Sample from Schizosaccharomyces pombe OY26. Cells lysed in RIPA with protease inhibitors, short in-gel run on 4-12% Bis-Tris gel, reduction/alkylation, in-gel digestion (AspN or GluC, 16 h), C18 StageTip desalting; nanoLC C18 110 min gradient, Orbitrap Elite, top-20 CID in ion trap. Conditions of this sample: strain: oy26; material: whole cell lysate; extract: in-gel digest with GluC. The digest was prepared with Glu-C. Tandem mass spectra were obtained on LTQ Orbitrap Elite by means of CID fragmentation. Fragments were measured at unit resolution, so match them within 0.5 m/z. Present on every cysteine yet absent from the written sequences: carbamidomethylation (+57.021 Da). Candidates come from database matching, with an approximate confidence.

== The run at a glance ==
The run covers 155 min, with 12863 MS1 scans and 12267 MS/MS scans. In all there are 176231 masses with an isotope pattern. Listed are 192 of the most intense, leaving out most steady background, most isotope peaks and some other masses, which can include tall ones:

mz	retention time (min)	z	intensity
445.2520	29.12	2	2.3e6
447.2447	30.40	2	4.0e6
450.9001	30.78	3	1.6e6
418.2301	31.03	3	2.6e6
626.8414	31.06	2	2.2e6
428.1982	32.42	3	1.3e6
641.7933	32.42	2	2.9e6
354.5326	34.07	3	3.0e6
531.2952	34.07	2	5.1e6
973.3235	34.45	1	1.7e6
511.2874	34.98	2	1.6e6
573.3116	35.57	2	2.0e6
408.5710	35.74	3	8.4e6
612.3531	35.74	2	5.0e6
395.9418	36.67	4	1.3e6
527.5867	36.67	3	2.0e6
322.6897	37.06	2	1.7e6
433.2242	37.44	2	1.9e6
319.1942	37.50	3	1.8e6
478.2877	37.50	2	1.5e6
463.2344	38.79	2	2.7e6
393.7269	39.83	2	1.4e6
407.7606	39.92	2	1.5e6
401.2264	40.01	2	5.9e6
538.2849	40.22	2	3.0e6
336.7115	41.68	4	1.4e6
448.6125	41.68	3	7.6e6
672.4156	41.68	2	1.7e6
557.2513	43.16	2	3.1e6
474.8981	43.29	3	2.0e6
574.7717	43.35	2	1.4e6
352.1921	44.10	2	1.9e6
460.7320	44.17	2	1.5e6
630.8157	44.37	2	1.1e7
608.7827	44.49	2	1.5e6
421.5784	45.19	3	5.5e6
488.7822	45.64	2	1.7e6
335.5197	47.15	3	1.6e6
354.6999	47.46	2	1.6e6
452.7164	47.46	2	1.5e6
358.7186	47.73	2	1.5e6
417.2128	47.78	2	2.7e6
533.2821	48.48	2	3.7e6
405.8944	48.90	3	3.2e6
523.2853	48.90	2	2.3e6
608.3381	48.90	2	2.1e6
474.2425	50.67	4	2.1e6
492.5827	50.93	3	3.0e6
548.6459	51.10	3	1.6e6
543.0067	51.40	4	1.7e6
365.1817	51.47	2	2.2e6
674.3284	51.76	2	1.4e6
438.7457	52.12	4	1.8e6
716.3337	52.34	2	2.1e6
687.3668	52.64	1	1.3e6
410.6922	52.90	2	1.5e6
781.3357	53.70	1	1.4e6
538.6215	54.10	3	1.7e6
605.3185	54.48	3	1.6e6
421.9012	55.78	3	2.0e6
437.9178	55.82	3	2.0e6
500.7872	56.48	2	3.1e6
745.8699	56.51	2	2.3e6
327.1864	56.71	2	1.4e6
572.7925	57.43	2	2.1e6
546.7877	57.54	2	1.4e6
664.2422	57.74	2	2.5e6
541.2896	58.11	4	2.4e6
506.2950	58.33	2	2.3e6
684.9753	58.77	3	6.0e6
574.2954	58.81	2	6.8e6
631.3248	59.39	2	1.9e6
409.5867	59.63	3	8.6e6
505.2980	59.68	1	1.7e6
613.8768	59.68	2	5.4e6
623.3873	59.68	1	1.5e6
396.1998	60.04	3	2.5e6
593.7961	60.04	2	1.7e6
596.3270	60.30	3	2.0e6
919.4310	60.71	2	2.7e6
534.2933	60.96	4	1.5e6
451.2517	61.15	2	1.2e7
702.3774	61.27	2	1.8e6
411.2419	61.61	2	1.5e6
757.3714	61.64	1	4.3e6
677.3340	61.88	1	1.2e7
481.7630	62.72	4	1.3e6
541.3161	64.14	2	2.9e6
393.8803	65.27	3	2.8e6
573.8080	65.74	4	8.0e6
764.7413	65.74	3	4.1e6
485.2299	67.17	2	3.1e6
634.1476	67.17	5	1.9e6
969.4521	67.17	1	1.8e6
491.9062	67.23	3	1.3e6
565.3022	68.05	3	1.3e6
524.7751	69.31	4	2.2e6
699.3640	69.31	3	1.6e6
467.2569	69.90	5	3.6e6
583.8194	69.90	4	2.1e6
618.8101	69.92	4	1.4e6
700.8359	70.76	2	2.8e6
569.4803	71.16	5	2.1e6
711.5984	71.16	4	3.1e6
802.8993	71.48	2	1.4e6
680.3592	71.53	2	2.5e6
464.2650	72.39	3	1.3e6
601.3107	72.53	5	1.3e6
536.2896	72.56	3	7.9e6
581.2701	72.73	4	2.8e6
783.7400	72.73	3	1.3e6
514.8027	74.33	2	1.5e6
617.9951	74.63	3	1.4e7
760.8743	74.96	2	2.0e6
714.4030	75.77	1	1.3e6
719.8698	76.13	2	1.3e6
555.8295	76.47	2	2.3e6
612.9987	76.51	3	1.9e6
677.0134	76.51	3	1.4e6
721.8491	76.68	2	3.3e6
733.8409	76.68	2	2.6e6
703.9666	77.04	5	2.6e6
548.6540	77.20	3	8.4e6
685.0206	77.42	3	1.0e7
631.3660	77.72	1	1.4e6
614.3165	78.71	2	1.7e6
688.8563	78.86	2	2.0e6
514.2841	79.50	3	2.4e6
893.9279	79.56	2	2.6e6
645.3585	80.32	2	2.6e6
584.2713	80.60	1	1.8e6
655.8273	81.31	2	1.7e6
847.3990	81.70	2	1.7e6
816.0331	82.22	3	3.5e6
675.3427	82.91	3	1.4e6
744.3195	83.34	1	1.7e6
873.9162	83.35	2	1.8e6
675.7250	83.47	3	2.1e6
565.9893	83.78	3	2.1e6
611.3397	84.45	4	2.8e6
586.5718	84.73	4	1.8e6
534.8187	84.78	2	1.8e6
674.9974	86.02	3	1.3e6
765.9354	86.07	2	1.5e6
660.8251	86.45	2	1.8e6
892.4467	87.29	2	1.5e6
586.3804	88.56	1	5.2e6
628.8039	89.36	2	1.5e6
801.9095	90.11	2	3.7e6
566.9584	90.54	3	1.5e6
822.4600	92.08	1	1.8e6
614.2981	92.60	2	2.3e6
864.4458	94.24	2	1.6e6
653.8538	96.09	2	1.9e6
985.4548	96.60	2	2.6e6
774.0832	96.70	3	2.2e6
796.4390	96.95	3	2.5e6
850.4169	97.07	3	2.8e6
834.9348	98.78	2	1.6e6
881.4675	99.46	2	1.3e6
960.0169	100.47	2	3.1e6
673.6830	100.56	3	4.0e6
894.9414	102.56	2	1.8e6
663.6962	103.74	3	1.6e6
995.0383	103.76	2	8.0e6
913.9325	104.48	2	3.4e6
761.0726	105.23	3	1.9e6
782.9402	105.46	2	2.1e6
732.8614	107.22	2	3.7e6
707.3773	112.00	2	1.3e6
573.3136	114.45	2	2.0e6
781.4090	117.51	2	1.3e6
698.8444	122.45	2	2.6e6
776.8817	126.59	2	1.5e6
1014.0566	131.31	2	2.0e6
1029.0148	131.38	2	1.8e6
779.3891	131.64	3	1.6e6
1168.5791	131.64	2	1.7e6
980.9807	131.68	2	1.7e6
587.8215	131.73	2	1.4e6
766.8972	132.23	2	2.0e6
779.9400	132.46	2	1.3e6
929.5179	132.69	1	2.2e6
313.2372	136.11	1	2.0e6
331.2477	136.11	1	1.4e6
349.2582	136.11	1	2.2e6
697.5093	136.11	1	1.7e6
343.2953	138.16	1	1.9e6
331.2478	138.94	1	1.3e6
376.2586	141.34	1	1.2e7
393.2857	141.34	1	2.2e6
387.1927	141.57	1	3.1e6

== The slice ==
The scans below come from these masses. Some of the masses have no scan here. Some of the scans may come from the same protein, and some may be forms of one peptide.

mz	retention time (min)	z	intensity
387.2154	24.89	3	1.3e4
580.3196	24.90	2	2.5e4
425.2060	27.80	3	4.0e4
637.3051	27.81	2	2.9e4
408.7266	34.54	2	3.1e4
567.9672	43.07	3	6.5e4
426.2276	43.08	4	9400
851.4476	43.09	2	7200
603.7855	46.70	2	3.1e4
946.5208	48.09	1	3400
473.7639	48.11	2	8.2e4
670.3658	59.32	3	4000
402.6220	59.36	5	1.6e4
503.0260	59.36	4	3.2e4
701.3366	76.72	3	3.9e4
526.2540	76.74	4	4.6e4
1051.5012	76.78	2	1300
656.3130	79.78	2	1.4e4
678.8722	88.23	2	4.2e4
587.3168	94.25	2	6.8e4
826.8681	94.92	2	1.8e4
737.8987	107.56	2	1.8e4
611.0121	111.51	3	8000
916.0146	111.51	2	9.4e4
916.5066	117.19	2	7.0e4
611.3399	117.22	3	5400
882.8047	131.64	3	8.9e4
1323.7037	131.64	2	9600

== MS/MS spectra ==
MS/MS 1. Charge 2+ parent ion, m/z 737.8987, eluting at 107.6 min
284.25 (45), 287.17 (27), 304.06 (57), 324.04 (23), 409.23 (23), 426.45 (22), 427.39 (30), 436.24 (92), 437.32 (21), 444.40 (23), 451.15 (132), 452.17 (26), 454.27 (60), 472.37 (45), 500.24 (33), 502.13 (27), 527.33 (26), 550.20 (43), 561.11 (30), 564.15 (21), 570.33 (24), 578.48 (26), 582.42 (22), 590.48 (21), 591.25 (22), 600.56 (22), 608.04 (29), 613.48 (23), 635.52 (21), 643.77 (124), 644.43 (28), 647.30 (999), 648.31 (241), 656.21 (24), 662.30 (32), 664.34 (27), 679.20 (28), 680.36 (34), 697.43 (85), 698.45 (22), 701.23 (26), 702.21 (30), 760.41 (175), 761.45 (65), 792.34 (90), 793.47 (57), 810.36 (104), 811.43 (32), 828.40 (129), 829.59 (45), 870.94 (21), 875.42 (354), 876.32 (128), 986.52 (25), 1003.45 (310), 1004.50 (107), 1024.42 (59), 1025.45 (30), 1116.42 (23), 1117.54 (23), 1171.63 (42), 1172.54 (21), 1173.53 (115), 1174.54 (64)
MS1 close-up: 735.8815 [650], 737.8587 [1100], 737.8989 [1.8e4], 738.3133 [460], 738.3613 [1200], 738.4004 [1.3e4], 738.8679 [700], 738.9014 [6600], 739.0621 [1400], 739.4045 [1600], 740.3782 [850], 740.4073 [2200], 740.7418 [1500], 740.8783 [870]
Identified fragments: y5 (647.30), y7 (875.42), y8 (1003.45), y5 M+1 (648.31), y6 (760.41), y3 (451.15), b8 (828.40), y7 M+1 (876.32), y11²⁺ (643.77), y10 (1173.53), y8 M+1 (1004.50), b8-H2O (810.36), b7-H2O (697.43), y6 M+1 (761.45), y10 M+1 (1174.54), b5-H2O (454.27), b10 (1024.42), y2 (304.06), b8 M+1 (829.59), y4 (550.20), b11 (1171.63), b10 M+1 (1025.45), y2-NH3 (287.17), y3 M+1 (452.17), y8-NH3 (986.52), b7-H2O M+1 (698.45), b11 M+1 (1172.54)
Leading candidate: STLGLQDLPVFRE (99%)
From: Probable arginine--tRNA ligase, cytoplasmic (mrs1, O74781)

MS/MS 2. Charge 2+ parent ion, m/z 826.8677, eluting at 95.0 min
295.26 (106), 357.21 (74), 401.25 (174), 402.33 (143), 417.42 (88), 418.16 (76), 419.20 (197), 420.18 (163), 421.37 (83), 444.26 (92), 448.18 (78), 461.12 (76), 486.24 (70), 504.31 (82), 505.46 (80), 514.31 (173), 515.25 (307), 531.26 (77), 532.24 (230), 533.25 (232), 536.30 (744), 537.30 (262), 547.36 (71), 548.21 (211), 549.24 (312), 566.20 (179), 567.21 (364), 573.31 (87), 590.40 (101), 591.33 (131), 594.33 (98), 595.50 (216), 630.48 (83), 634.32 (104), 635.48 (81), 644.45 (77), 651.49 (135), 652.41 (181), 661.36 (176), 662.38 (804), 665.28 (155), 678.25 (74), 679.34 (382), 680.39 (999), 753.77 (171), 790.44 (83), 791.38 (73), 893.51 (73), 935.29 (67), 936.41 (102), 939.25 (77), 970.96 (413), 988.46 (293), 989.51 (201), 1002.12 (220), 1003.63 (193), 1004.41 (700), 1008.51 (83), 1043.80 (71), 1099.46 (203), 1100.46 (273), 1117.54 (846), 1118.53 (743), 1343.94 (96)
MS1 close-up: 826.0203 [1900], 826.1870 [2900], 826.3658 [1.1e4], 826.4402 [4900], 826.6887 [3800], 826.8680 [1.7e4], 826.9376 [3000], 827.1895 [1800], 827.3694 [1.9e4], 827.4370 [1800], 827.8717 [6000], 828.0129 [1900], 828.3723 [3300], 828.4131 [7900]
Identified fragments: b11 (1117.54), y4 (536.30), b11 M+1 (1118.53), b6-NH3 (515.25), b10 (988.46), b11-NH3 (1100.46), y4 M+1 (537.30), b6 (532.24), b11-H2O (1099.46), b10 M+1 (989.51), b6-H2O (514.31), y5 (665.28), y8 (1008.51), a6 (504.31), y7 (893.51)
Leading candidate: NSAASTLDDLEPQYE (90%)
From: Vigilin 1 (vgl1, O59810)

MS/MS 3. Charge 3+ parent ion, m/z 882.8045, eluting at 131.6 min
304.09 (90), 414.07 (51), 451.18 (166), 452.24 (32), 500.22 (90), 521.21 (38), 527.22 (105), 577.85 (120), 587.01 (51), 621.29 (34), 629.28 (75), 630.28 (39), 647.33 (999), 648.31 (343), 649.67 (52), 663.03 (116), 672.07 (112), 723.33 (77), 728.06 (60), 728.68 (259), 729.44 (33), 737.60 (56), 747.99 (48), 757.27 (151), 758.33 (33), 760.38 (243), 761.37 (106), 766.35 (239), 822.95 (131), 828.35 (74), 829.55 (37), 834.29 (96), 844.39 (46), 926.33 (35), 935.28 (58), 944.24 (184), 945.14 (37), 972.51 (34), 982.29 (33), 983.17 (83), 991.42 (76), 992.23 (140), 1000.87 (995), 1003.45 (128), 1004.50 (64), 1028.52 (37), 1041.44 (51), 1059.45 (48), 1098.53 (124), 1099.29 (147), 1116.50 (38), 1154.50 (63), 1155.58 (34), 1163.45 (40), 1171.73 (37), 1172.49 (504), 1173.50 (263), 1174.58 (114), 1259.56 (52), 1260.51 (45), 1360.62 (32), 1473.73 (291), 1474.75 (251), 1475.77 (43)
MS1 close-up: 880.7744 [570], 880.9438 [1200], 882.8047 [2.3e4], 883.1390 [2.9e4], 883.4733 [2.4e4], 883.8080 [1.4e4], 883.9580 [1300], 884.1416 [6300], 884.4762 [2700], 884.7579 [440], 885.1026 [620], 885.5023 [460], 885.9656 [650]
Relative to scan 1, the neutral mass is about 1171.61 Da heavier. The peaks in common include that scan's y2, y3, y5, y6 and y8.
Identified fragments: y5 (647.33), b19²⁺ (1000.87), b11 or b22²⁺ (1172.49), y5 M+1 (648.31), b14 (1473.73), y6 (760.38), b15²⁺ (766.35), b18²⁺ (944.24), y3 (451.18), b7 (757.27), y8 (1003.45), b21²⁺ or y9-H2O (1098.53), b13-H2O²⁺ (672.07), y6 M+1 (761.37), y2 (304.09), y5-H2O (629.28), y8 M+1 (1004.50), b11-H2O (1154.50), b12 (1259.56), b10-H2O (1041.44), b10 (1059.45), b8 (844.39), b12 M+1 (1260.51), y9 (1116.50), b12-H2O²⁺ (621.29), b9 (972.51), b7 M+1 (758.33), y3 M+1 (452.24), b13 (1360.62)
Leading candidate: [Acetyl]-ATSVDQISKSLSTLGLQDLPVFRE (99%)
From: Probable arginine--tRNA ligase, cytoplasmic (mrs1, O74781)

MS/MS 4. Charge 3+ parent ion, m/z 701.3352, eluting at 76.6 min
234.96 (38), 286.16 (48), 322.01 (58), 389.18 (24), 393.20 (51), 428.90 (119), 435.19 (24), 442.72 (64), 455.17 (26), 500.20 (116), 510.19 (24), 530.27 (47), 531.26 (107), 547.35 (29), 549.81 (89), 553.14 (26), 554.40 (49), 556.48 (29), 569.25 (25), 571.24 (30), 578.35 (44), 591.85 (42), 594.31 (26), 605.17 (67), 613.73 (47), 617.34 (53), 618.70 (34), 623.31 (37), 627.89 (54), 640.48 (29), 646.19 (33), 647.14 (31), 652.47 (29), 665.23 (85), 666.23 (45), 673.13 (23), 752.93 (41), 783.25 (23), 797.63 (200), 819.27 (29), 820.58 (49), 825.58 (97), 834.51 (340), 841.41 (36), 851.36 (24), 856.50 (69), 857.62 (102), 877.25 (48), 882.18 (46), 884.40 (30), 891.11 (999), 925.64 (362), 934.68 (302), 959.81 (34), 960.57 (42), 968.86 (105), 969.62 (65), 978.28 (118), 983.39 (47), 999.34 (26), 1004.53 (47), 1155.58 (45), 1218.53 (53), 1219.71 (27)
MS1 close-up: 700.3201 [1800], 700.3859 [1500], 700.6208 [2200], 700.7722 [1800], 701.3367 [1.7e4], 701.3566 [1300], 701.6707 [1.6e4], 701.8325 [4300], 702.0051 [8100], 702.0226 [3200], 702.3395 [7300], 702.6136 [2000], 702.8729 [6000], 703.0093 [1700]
Identified fragments: b15²⁺ (891.11), b16-H2O²⁺ (925.64), b14²⁺ (834.51), b16²⁺ (934.68), b17²⁺ (978.28), b9²⁺ (500.20), b17-H2O²⁺ (968.86), b14-H2O²⁺ (825.58), b10²⁺ (549.81), y3 (322.01), y10 (1218.53), y8 (1004.53), b13²⁺ (752.93), y2 (234.96), y7 (841.41), b8 (884.40), y10 M+1 (1219.71), b9 (999.34), y4 (435.19)
Leading candidate: ADIHHNPVDVYRSYISSE (99%)
From: Probable arginine--tRNA ligase, cytoplasmic (mrs1, O74781)

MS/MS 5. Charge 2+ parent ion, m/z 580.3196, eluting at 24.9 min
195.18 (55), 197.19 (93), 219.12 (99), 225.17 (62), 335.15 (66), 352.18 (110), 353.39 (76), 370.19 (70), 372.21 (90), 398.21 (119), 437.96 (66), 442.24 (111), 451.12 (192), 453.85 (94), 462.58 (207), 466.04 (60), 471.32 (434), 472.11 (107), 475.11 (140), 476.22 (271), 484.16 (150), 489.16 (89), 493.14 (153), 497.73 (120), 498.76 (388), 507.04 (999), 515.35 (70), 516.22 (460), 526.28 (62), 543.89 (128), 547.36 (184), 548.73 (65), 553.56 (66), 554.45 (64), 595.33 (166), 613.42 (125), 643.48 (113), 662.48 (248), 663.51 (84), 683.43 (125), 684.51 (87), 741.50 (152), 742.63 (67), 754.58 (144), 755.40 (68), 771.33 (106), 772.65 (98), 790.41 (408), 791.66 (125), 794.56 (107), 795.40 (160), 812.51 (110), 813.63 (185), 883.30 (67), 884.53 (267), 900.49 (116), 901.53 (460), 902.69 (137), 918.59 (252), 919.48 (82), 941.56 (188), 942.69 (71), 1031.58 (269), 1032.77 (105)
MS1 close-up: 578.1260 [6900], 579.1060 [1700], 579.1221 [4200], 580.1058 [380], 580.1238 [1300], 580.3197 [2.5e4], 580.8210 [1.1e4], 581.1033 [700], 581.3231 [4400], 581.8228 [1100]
Identified fragments: b9²⁺ (507.04), y9²⁺ (516.22), y8-NH3 (901.53), b8²⁺ (471.32), y7 (790.41), y9 (1031.58), y8 (918.59), y6 (662.48), b8 (941.56), y5 (547.36), b5-H2O (595.33), b6 (741.50), y8-NH3 M+1 (902.69), b5 (613.42), y8-H2O (900.49), b7 (812.51), b7-H2O (794.56), y9 M+1 (1032.77), y2 (219.12), y6 M+1 (663.51), y8 M+1 (919.48), b8 M+1 (942.69), b3 (370.19), b6 M+1 (742.63), b2-NH3 (225.17)
Leading candidate: KIQKDKAEAE (99%)
From: Probable arginine--tRNA ligase, cytoplasmic (mrs1, O74781)

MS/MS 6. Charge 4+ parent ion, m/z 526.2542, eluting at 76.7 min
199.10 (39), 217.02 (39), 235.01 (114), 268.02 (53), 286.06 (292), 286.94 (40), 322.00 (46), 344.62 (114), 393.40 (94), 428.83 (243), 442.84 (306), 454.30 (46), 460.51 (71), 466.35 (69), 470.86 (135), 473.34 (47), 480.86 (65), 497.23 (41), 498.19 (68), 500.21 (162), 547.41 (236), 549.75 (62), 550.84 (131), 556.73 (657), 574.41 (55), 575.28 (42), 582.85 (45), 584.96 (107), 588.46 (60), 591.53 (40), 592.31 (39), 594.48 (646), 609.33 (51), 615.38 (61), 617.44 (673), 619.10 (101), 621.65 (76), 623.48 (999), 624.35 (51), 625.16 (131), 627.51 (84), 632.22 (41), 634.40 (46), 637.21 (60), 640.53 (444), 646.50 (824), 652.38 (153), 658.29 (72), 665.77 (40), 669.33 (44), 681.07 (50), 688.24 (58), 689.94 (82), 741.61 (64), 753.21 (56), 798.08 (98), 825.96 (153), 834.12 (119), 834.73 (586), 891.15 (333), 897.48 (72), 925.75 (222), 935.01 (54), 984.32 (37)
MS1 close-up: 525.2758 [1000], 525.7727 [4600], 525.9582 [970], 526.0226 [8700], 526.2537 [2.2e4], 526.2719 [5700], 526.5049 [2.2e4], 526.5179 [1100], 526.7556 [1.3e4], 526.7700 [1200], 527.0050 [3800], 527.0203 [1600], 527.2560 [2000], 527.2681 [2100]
Same neutral mass as scan 4, in a different charge state and at about the same time. The peaks in common include that scan's b9²⁺, b10²⁺, b14²⁺, b15²⁺, y2 and y3.
Identified fragments: b16³⁺ (623.48), b14³⁺ (556.73), b15³⁺ (594.48), b14²⁺ (834.73), b15²⁺ (891.15), b8²⁺ (442.84), b16-H2O²⁺ (925.75), b9²⁺ (500.21), b17³⁺ (652.38), b6²⁺ (344.62), y2 (235.01), b7²⁺ (393.40), b10²⁺ (549.75), b6 (688.24), b5 (574.41), y3 (322.00), y2-H2O (217.02)
Leading candidate: ADIHHNPVDVYRSYISSE (99%)
From: Probable arginine--tRNA ligase, cytoplasmic (mrs1, O74781)

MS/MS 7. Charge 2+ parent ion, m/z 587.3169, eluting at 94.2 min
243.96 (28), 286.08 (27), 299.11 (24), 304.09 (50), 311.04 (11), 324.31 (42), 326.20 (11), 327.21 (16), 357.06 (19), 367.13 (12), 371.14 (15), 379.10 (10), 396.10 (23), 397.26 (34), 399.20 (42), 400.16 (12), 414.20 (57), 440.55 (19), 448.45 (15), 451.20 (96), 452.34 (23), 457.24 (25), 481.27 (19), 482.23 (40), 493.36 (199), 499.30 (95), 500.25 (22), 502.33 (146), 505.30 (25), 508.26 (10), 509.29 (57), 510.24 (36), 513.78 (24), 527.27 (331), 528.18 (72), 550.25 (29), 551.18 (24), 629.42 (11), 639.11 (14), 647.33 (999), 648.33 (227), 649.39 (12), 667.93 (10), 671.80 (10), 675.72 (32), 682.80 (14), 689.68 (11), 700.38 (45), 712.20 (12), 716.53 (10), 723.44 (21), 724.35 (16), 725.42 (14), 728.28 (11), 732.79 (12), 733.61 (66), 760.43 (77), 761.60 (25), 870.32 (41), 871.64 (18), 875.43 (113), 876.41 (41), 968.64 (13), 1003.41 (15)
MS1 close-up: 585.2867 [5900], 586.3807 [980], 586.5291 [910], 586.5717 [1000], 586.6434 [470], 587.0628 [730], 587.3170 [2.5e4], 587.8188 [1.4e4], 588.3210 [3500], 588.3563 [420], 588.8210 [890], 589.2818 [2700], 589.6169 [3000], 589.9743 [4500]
Against scan 1, the neutral mass is about 301.16 Da lighter. Shared peaks include scan 1's y2, y3, y4, y5, y6 and y7. Shifted by that mass: that scan's b8 to 527.27 (b5 here), b10 to 723.44 (b7 here), b11 to 870.32 (b8 here).
Identified fragments: y5 (647.33), b5 (527.27), y5 M+1 (648.33), y8-H2O²⁺ (493.36), y8²⁺ (502.33), y7 (875.43), y3 (451.20), a5 (499.30), y6 (760.43), b5 M+1 (528.18), b5-H2O (509.29), b4 (414.20), y2 (304.09), y5²⁺ (324.31), b8 (870.32), y7 M+1 (876.41), b4-NH3 (397.26), y4 (550.25), y2-H2O (286.08), y6 M+1 (761.60), b3 (299.11), b4-H2O (396.10), y3 M+1 (452.34), b7 (723.44)
Leading candidate: GLQDLPVFRE (99%)
From: Probable arginine--tRNA ligase, cytoplasmic (mrs1, O74781)

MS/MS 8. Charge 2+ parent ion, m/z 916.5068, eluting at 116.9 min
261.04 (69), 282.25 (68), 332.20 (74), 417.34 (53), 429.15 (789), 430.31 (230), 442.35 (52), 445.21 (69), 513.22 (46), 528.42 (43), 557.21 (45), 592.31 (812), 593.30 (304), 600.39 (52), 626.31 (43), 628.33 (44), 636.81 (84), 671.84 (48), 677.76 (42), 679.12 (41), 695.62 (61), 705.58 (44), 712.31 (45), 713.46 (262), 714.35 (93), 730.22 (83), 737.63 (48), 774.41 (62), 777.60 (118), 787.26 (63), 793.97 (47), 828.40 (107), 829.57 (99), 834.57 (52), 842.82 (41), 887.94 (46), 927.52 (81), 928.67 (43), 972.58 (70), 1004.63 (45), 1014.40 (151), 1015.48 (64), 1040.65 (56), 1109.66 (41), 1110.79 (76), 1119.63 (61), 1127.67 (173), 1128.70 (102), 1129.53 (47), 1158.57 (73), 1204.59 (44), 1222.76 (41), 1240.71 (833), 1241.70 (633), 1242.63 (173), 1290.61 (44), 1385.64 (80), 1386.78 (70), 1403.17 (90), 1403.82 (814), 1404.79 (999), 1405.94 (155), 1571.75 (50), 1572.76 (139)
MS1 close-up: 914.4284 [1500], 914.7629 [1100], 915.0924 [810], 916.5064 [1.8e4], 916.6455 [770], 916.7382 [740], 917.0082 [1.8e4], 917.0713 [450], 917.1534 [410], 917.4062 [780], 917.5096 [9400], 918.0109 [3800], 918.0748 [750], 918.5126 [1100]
Identified fragments: b12 (1240.71), b13 (1403.82), y5 (592.31), y4 (429.15), b12 M+1 (1241.70), y5 M+1 (593.30), b7 (713.46), y4 M+1 (430.31), b11 (1127.67), b10 (1014.40), b15-H2O²⁺ (777.60), b8 (828.40), b11 M+1 (1128.70), b7 M+1 (714.35), b9 (927.52), b13-H2O (1385.64), y3 (332.20), y2 (261.04), b10 M+1 (1015.48), y10 (1119.63), b4 (442.35), b15 (1571.75), b5 (557.21), y9 (1004.63), b9 M+1 (928.67), b11-H2O (1109.66), b12-H2O (1222.76)
Leading candidate: LSKIN[Deamidated]GVDVSLIYPALE (95%)
From: Probable arginine--tRNA ligase, cytoplasmic (mrs1, O74781)

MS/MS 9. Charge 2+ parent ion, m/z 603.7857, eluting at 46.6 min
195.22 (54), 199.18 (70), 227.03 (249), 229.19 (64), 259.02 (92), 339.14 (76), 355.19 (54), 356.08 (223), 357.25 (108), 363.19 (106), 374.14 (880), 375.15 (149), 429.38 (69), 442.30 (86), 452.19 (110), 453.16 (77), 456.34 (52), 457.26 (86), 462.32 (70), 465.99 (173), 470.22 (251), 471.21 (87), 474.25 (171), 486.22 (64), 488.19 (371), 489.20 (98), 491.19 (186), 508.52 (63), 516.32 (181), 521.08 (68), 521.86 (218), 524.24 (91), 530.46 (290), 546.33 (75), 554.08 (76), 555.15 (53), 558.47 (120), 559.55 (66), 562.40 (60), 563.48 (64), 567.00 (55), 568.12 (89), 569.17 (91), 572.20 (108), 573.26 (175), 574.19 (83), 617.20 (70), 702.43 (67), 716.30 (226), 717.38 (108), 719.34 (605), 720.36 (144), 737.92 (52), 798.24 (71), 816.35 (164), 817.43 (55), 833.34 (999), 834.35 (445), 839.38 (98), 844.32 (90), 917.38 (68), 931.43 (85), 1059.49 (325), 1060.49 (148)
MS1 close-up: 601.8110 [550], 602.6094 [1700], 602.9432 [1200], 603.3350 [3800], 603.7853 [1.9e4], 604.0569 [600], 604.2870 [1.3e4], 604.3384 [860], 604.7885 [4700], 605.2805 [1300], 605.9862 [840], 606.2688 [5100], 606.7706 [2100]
Identified fragments: b7 (833.34), y3 (374.14), b6 (719.34), b7 M+1 (834.35), y4 (488.19), b9 (1059.49), b9²⁺ (530.46), y4-H2O (470.22), y6 (716.30), y3-H2O (356.08), b4 (491.19), b5-NH3 (573.26), b4-NH3 (474.25), b7-NH3 (816.35), y3 M+1 (375.15), b6 M+1 (720.36), b5-H2O (572.20), y6 M+1 (717.38), b3 (363.19), y4 M+1 (489.20), y2-H2O (259.02), y7 (844.32), y4-H2O M+1 (471.21), b5-NH3 M+1 (574.19), y5 (617.20), b6-NH3 (702.43), a5 (562.40), b7-NH3 M+1 (817.43)
Leading candidate: KYAQVENPEE (99%)
From: Probable arginine--tRNA ligase, cytoplasmic (mrs1, O74781)

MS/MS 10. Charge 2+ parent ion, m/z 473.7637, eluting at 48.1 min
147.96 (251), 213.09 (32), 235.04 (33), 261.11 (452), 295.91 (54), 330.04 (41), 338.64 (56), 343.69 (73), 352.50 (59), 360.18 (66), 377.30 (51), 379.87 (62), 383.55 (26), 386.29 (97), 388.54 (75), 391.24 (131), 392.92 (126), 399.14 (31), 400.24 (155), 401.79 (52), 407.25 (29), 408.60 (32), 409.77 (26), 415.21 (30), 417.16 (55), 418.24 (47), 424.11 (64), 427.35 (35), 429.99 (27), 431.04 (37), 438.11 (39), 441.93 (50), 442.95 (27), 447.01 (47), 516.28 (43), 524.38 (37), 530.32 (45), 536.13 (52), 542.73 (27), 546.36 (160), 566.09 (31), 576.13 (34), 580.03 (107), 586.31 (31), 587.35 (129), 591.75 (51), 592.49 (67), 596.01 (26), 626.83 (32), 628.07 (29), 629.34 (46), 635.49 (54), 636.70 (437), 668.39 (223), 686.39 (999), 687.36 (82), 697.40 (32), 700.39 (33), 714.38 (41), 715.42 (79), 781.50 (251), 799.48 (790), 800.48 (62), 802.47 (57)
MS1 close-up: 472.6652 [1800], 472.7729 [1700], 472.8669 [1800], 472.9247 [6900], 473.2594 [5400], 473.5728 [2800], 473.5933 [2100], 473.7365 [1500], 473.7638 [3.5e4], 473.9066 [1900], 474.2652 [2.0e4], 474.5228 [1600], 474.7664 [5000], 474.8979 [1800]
Identified fragments: b8 (686.39), b9 (799.48), y2 (261.11), y1 (147.96), b9-H2O (781.50), b8-H2O (668.39), b5-NH3 or b9²⁺ (400.24), b9-H2O²⁺ (391.24), b7 (587.35), y8-H2O²⁺ (392.92), b8 M+1 (687.36), y7 (715.42), y3 (360.18), b9 M+1 (800.48), y8 (802.47), b5 (417.16), y5 (530.32), b6 (516.28), y7-H2O (697.40), b5-H2O (399.14)
Leading candidate: SGSGKVAVIE (99%)
From: Probable arginine--tRNA ligase, cytoplasmic (mrs1, O74781)

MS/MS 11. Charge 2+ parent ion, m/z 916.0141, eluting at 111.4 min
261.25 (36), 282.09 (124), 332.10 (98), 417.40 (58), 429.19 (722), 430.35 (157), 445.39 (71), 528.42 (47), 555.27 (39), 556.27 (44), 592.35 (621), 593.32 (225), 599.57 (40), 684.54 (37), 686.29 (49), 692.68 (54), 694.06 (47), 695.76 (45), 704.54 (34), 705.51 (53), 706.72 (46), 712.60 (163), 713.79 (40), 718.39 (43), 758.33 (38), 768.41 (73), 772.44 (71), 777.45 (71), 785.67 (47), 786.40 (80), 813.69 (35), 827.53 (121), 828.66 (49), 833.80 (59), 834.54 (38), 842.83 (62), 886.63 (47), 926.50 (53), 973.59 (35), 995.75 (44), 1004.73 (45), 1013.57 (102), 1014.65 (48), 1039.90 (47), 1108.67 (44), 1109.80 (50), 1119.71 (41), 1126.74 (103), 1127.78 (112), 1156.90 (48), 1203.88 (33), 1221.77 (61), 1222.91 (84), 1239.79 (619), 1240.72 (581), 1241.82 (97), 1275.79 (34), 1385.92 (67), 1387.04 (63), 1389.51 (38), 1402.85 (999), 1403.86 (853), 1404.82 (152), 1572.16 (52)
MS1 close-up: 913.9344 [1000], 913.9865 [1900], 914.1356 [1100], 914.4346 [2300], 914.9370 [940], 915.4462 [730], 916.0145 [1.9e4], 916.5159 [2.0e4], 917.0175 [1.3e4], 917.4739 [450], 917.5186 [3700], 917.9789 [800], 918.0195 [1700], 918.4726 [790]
Against scan 8, the neutral mass is about 0.99 Da lighter. The peaks in common include that scan's y2, y3, y4, y5, y9 and y10.
Identified fragments: b13 (1402.85), b13 M+1 (1403.86), y4 (429.19), y5 (592.35), b12 (1239.79), b12 M+1 (1240.72), y5 M+1 (593.32), b7 (712.60), y4 M+1 (430.35), b8 (827.53), b11 (1126.74), b10 (1013.57), y3 (332.10), b15²⁺ (786.40), b13-NH3 (1385.92), b13-NH3 M+1 (1387.04), b12-H2O (1221.77), b9 (926.50), y6 (705.51), b11-NH3 (1109.80), b8 M+1 (828.66), b10 M+1 (1014.65), a5 (528.42), y9 (1004.73), b5 (556.27), b11-H2O (1108.67), y10 (1119.71), b7 M+1 (713.79), a7 (684.54), y2 (261.25), y12 (1275.79)
Leading candidate: LSKINGVDVSLIYPALE (99%)
From: Probable arginine--tRNA ligase, cytoplasmic (mrs1, O74781)

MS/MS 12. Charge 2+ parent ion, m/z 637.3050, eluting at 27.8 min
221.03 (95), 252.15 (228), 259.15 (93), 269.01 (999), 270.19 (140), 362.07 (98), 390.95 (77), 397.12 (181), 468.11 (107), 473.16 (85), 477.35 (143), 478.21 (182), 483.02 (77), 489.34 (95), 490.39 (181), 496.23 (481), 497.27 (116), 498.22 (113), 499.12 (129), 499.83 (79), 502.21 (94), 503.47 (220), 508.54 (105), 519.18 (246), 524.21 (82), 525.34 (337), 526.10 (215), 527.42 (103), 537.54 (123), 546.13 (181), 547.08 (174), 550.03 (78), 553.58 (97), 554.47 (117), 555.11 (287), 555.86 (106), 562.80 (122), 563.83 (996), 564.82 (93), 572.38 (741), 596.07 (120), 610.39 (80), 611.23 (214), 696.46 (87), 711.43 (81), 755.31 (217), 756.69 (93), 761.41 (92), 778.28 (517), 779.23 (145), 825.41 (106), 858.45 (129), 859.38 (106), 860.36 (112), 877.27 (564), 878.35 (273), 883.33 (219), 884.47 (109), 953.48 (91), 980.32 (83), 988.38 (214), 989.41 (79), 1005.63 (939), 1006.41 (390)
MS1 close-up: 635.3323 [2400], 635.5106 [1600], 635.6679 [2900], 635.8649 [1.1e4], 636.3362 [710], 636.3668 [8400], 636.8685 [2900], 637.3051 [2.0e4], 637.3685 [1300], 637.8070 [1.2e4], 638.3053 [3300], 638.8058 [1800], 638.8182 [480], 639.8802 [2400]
Identified fragments: b2 (269.01), b9²⁺ (563.83), y8 (1005.63), y7 (877.27), y6 (778.28), b4 (496.23), y7 M+1 (878.35), y4 (519.18), b7 (883.33), b6 (755.31), y8-NH3 (988.38), b4-H2O (478.21), b3 (397.12), y6 M+1 (779.23), b4 M+1 (497.27), y7-NH3 (860.36), b7 M+1 (884.47), y8-NH3 M+1 (989.41), y3 (390.95)
Leading candidate: MHKVMQKNEE (99%)
From: Probable arginine--tRNA ligase, cytoplasmic (mrs1, O74781)

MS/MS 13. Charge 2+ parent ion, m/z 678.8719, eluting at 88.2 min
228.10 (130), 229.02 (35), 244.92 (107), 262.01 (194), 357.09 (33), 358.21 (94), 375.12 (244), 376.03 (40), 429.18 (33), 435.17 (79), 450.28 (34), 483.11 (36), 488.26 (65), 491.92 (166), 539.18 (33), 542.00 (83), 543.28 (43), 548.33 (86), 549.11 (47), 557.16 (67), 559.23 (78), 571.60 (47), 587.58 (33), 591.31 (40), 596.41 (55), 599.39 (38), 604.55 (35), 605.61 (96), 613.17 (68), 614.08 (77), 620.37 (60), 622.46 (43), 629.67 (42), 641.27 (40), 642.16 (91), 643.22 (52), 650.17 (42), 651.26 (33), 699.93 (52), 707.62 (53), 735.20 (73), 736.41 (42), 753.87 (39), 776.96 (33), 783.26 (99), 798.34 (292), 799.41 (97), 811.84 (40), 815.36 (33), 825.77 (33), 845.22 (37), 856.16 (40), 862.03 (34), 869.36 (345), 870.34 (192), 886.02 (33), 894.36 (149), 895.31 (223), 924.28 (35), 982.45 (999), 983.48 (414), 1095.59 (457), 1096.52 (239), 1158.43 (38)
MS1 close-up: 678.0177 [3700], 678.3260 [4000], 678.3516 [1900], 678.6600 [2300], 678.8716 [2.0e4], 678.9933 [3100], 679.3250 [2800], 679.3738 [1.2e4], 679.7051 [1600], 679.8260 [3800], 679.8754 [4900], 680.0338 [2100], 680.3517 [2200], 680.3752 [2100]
Identified fragments: b9 (982.45), b10 (1095.59), b9 M+1 (983.48), b8 (869.36), b7 (798.34), y3 (375.12), b10 M+1 (1096.52), y2 (262.01), b8 M+1 (870.34), b9²⁺ (491.92), y2-NH3 (244.92), y7-H2O (783.26), b7 M+1 (799.41), b10²⁺ (548.33), y5 (559.23), y4 (488.26), y3 M+1 (376.03), a6 (641.27), y3-H2O (357.09), b5-NH3 (539.18)
Leading candidate: LAQKDIEAIINE (99%)
From: Vigilin 1 (vgl1, O59810)

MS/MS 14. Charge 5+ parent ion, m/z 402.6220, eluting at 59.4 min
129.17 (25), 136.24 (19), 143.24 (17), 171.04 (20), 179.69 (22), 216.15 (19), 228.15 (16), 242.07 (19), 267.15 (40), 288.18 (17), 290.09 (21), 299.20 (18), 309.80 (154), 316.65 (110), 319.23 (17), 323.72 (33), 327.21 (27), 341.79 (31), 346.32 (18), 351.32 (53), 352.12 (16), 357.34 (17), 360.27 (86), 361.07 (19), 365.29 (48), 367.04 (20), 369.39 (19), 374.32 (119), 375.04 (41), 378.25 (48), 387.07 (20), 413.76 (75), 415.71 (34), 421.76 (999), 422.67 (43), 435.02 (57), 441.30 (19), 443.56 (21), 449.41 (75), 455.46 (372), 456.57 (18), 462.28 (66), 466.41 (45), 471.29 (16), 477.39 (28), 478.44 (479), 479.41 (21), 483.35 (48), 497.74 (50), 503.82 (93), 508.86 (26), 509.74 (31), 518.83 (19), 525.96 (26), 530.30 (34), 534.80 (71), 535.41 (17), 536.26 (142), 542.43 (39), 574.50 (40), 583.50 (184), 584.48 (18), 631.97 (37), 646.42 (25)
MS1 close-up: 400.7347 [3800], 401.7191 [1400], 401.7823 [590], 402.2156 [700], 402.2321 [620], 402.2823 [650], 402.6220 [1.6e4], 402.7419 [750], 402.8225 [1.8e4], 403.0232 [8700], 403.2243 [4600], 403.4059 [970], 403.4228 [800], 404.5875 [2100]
Identified fragments: y11³⁺ (421.76), y8²⁺ (478.44), y12³⁺ (455.46), y10²⁺ (583.50), y5²⁺ (309.80), b7²⁺ (374.32), y13-H2O³⁺ (503.82), y9²⁺ (534.80), b5 (483.35), y11²⁺ (631.97), b6 (646.42)
Leading candidate: SKGLPYTPPLSLHDKARE (99%)
From: Probable arginine--tRNA ligase, cytoplasmic (mrs1, O74781)

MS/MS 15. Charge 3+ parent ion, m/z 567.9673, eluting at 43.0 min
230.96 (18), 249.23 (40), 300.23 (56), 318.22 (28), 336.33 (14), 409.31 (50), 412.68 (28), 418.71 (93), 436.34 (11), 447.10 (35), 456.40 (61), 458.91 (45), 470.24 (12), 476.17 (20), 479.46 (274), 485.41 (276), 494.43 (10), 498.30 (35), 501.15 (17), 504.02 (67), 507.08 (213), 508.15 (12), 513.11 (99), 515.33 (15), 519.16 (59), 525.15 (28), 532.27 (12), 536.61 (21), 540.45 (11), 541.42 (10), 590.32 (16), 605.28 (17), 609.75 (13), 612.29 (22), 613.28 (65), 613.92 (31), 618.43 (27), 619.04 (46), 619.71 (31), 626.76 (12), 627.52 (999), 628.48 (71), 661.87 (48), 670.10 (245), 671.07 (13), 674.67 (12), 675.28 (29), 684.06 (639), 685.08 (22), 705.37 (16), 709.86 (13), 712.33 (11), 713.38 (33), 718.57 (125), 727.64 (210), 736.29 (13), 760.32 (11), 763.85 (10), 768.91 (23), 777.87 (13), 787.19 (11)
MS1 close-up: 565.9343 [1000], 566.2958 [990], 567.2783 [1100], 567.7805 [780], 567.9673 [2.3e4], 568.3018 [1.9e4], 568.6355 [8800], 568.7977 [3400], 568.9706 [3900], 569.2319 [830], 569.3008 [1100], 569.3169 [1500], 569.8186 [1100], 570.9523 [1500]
Identified fragments: b11²⁺ (627.52), b12²⁺ (684.06), b13³⁺ (485.41), b13²⁺ (727.64), b13-H2O²⁺ (718.57), b14-H2O³⁺ or y9-NH3²⁺ (513.11), b11³⁺ (418.71), b8²⁺ (458.91), y2 (249.23), y3-H2O (318.22)
Leading candidate: RTSNTTVRISHISTE (95%)
From: Vigilin 1 (vgl1, O59810)

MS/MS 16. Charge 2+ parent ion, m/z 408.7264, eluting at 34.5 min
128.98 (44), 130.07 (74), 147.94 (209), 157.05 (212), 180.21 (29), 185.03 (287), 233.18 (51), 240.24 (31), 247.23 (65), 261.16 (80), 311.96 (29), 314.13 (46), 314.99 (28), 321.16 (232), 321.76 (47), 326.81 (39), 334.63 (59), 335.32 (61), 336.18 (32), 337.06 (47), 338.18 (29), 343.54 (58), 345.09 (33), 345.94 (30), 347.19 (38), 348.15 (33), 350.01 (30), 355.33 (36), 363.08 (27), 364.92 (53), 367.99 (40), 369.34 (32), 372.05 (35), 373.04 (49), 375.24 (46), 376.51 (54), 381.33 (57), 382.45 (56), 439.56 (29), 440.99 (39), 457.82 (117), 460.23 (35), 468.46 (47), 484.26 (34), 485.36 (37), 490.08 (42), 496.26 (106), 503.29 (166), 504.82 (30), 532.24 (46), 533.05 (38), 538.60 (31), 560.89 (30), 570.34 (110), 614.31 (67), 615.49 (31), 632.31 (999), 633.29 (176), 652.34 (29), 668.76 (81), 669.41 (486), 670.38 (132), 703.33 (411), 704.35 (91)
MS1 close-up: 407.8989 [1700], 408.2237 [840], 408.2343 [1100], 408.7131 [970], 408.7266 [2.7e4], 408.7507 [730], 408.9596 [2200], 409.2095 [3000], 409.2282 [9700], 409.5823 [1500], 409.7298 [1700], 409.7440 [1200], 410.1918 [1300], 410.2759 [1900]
Identified fragments: y5 (632.31), b6 (669.41), y6 (703.33), b2 (185.03), a2 (157.05), y1 (147.94), y5 M+1 (633.29), y4 (503.29), b6 M+1 (670.38), b5 (570.34), y6 M+1 (704.35), y1-H2O (130.07), y5-H2O (614.31), y2 (247.23), b3 (314.13), y3 (375.24), y4-H2O (485.36), y5-H2O M+1 (615.49), b6-NH3 (652.34)
Leading candidate: IAEKQVE (90%)
From: Uncharacterized HTH La-type RNA-binding protein C1527.03 (SPAC1527.03, Q9P6K0)

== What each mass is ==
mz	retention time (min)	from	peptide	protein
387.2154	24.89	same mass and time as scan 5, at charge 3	KIQKDKAEAE	mrs1
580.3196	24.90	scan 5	KIQKDKAEAE	mrs1
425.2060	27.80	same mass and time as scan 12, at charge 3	MHKVMQKNEE	mrs1
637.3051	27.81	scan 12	MHKVMQKNEE	mrs1
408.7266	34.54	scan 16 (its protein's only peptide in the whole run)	IAEKQVE	SPAC1527.03 (rests on one peptide)
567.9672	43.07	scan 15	RTSNTTVRISHISTE	vgl1
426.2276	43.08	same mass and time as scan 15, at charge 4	RTSNTTVRISHISTE	vgl1
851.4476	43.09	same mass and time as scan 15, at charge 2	RTSNTTVRISHISTE	vgl1
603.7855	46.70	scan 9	KYAQVENPEE	mrs1
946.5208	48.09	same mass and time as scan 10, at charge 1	SGSGKVAVIE	mrs1
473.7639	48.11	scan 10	SGSGKVAVIE	mrs1
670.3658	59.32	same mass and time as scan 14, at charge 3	SKGLPYTPPLSLHDKARE	mrs1
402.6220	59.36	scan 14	SKGLPYTPPLSLHDKARE	mrs1
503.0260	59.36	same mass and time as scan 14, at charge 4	SKGLPYTPPLSLHDKARE	mrs1
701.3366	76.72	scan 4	ADIHHNPVDVYRSYISSE	mrs1
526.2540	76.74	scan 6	ADIHHNPVDVYRSYISSE	mrs1
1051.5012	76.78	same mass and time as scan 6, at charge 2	ADIHHNPVDVYRSYISSE	mrs1
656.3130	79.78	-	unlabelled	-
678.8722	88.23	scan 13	LAQKDIEAIINE	vgl1
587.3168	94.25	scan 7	GLQDLPVFRE	mrs1
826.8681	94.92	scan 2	NSAASTLDDLEPQYE	vgl1
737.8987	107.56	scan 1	STLGLQDLPVFRE	mrs1
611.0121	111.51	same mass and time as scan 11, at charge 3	LSKINGVDVSLIYPALE	mrs1
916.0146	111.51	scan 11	LSKINGVDVSLIYPALE	mrs1
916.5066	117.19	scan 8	LSKIN[Deamidated]GVDVSLIYPALE	mrs1
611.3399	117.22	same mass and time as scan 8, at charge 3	LSKIN[Deamidated]GVDVSLIYPALE	mrs1
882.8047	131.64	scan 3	[Acetyl]-ATSVDQISKSLSTLGLQDLPVFRE	mrs1
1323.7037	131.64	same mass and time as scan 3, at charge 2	[Acetyl]-ATSVDQISKSLSTLGLQDLPVFRE	mrs1

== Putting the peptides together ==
- Scans 1, 3, 4, 5, 6, 7, 8, 9, 10, 11, 12 and 14: 10 peptides of Probable arginine--tRNA ligase, cytoplasmic (mrs1, O74781). These scans cover residues 2-60, 137-146, 235-262 and 441-460 of its 618 residues.
- Scans 2, 13 and 15: 3 peptides of Vigilin 1 (vgl1, O59810). These scans cover residues 294-308 and 323-349 of its 1291 residues.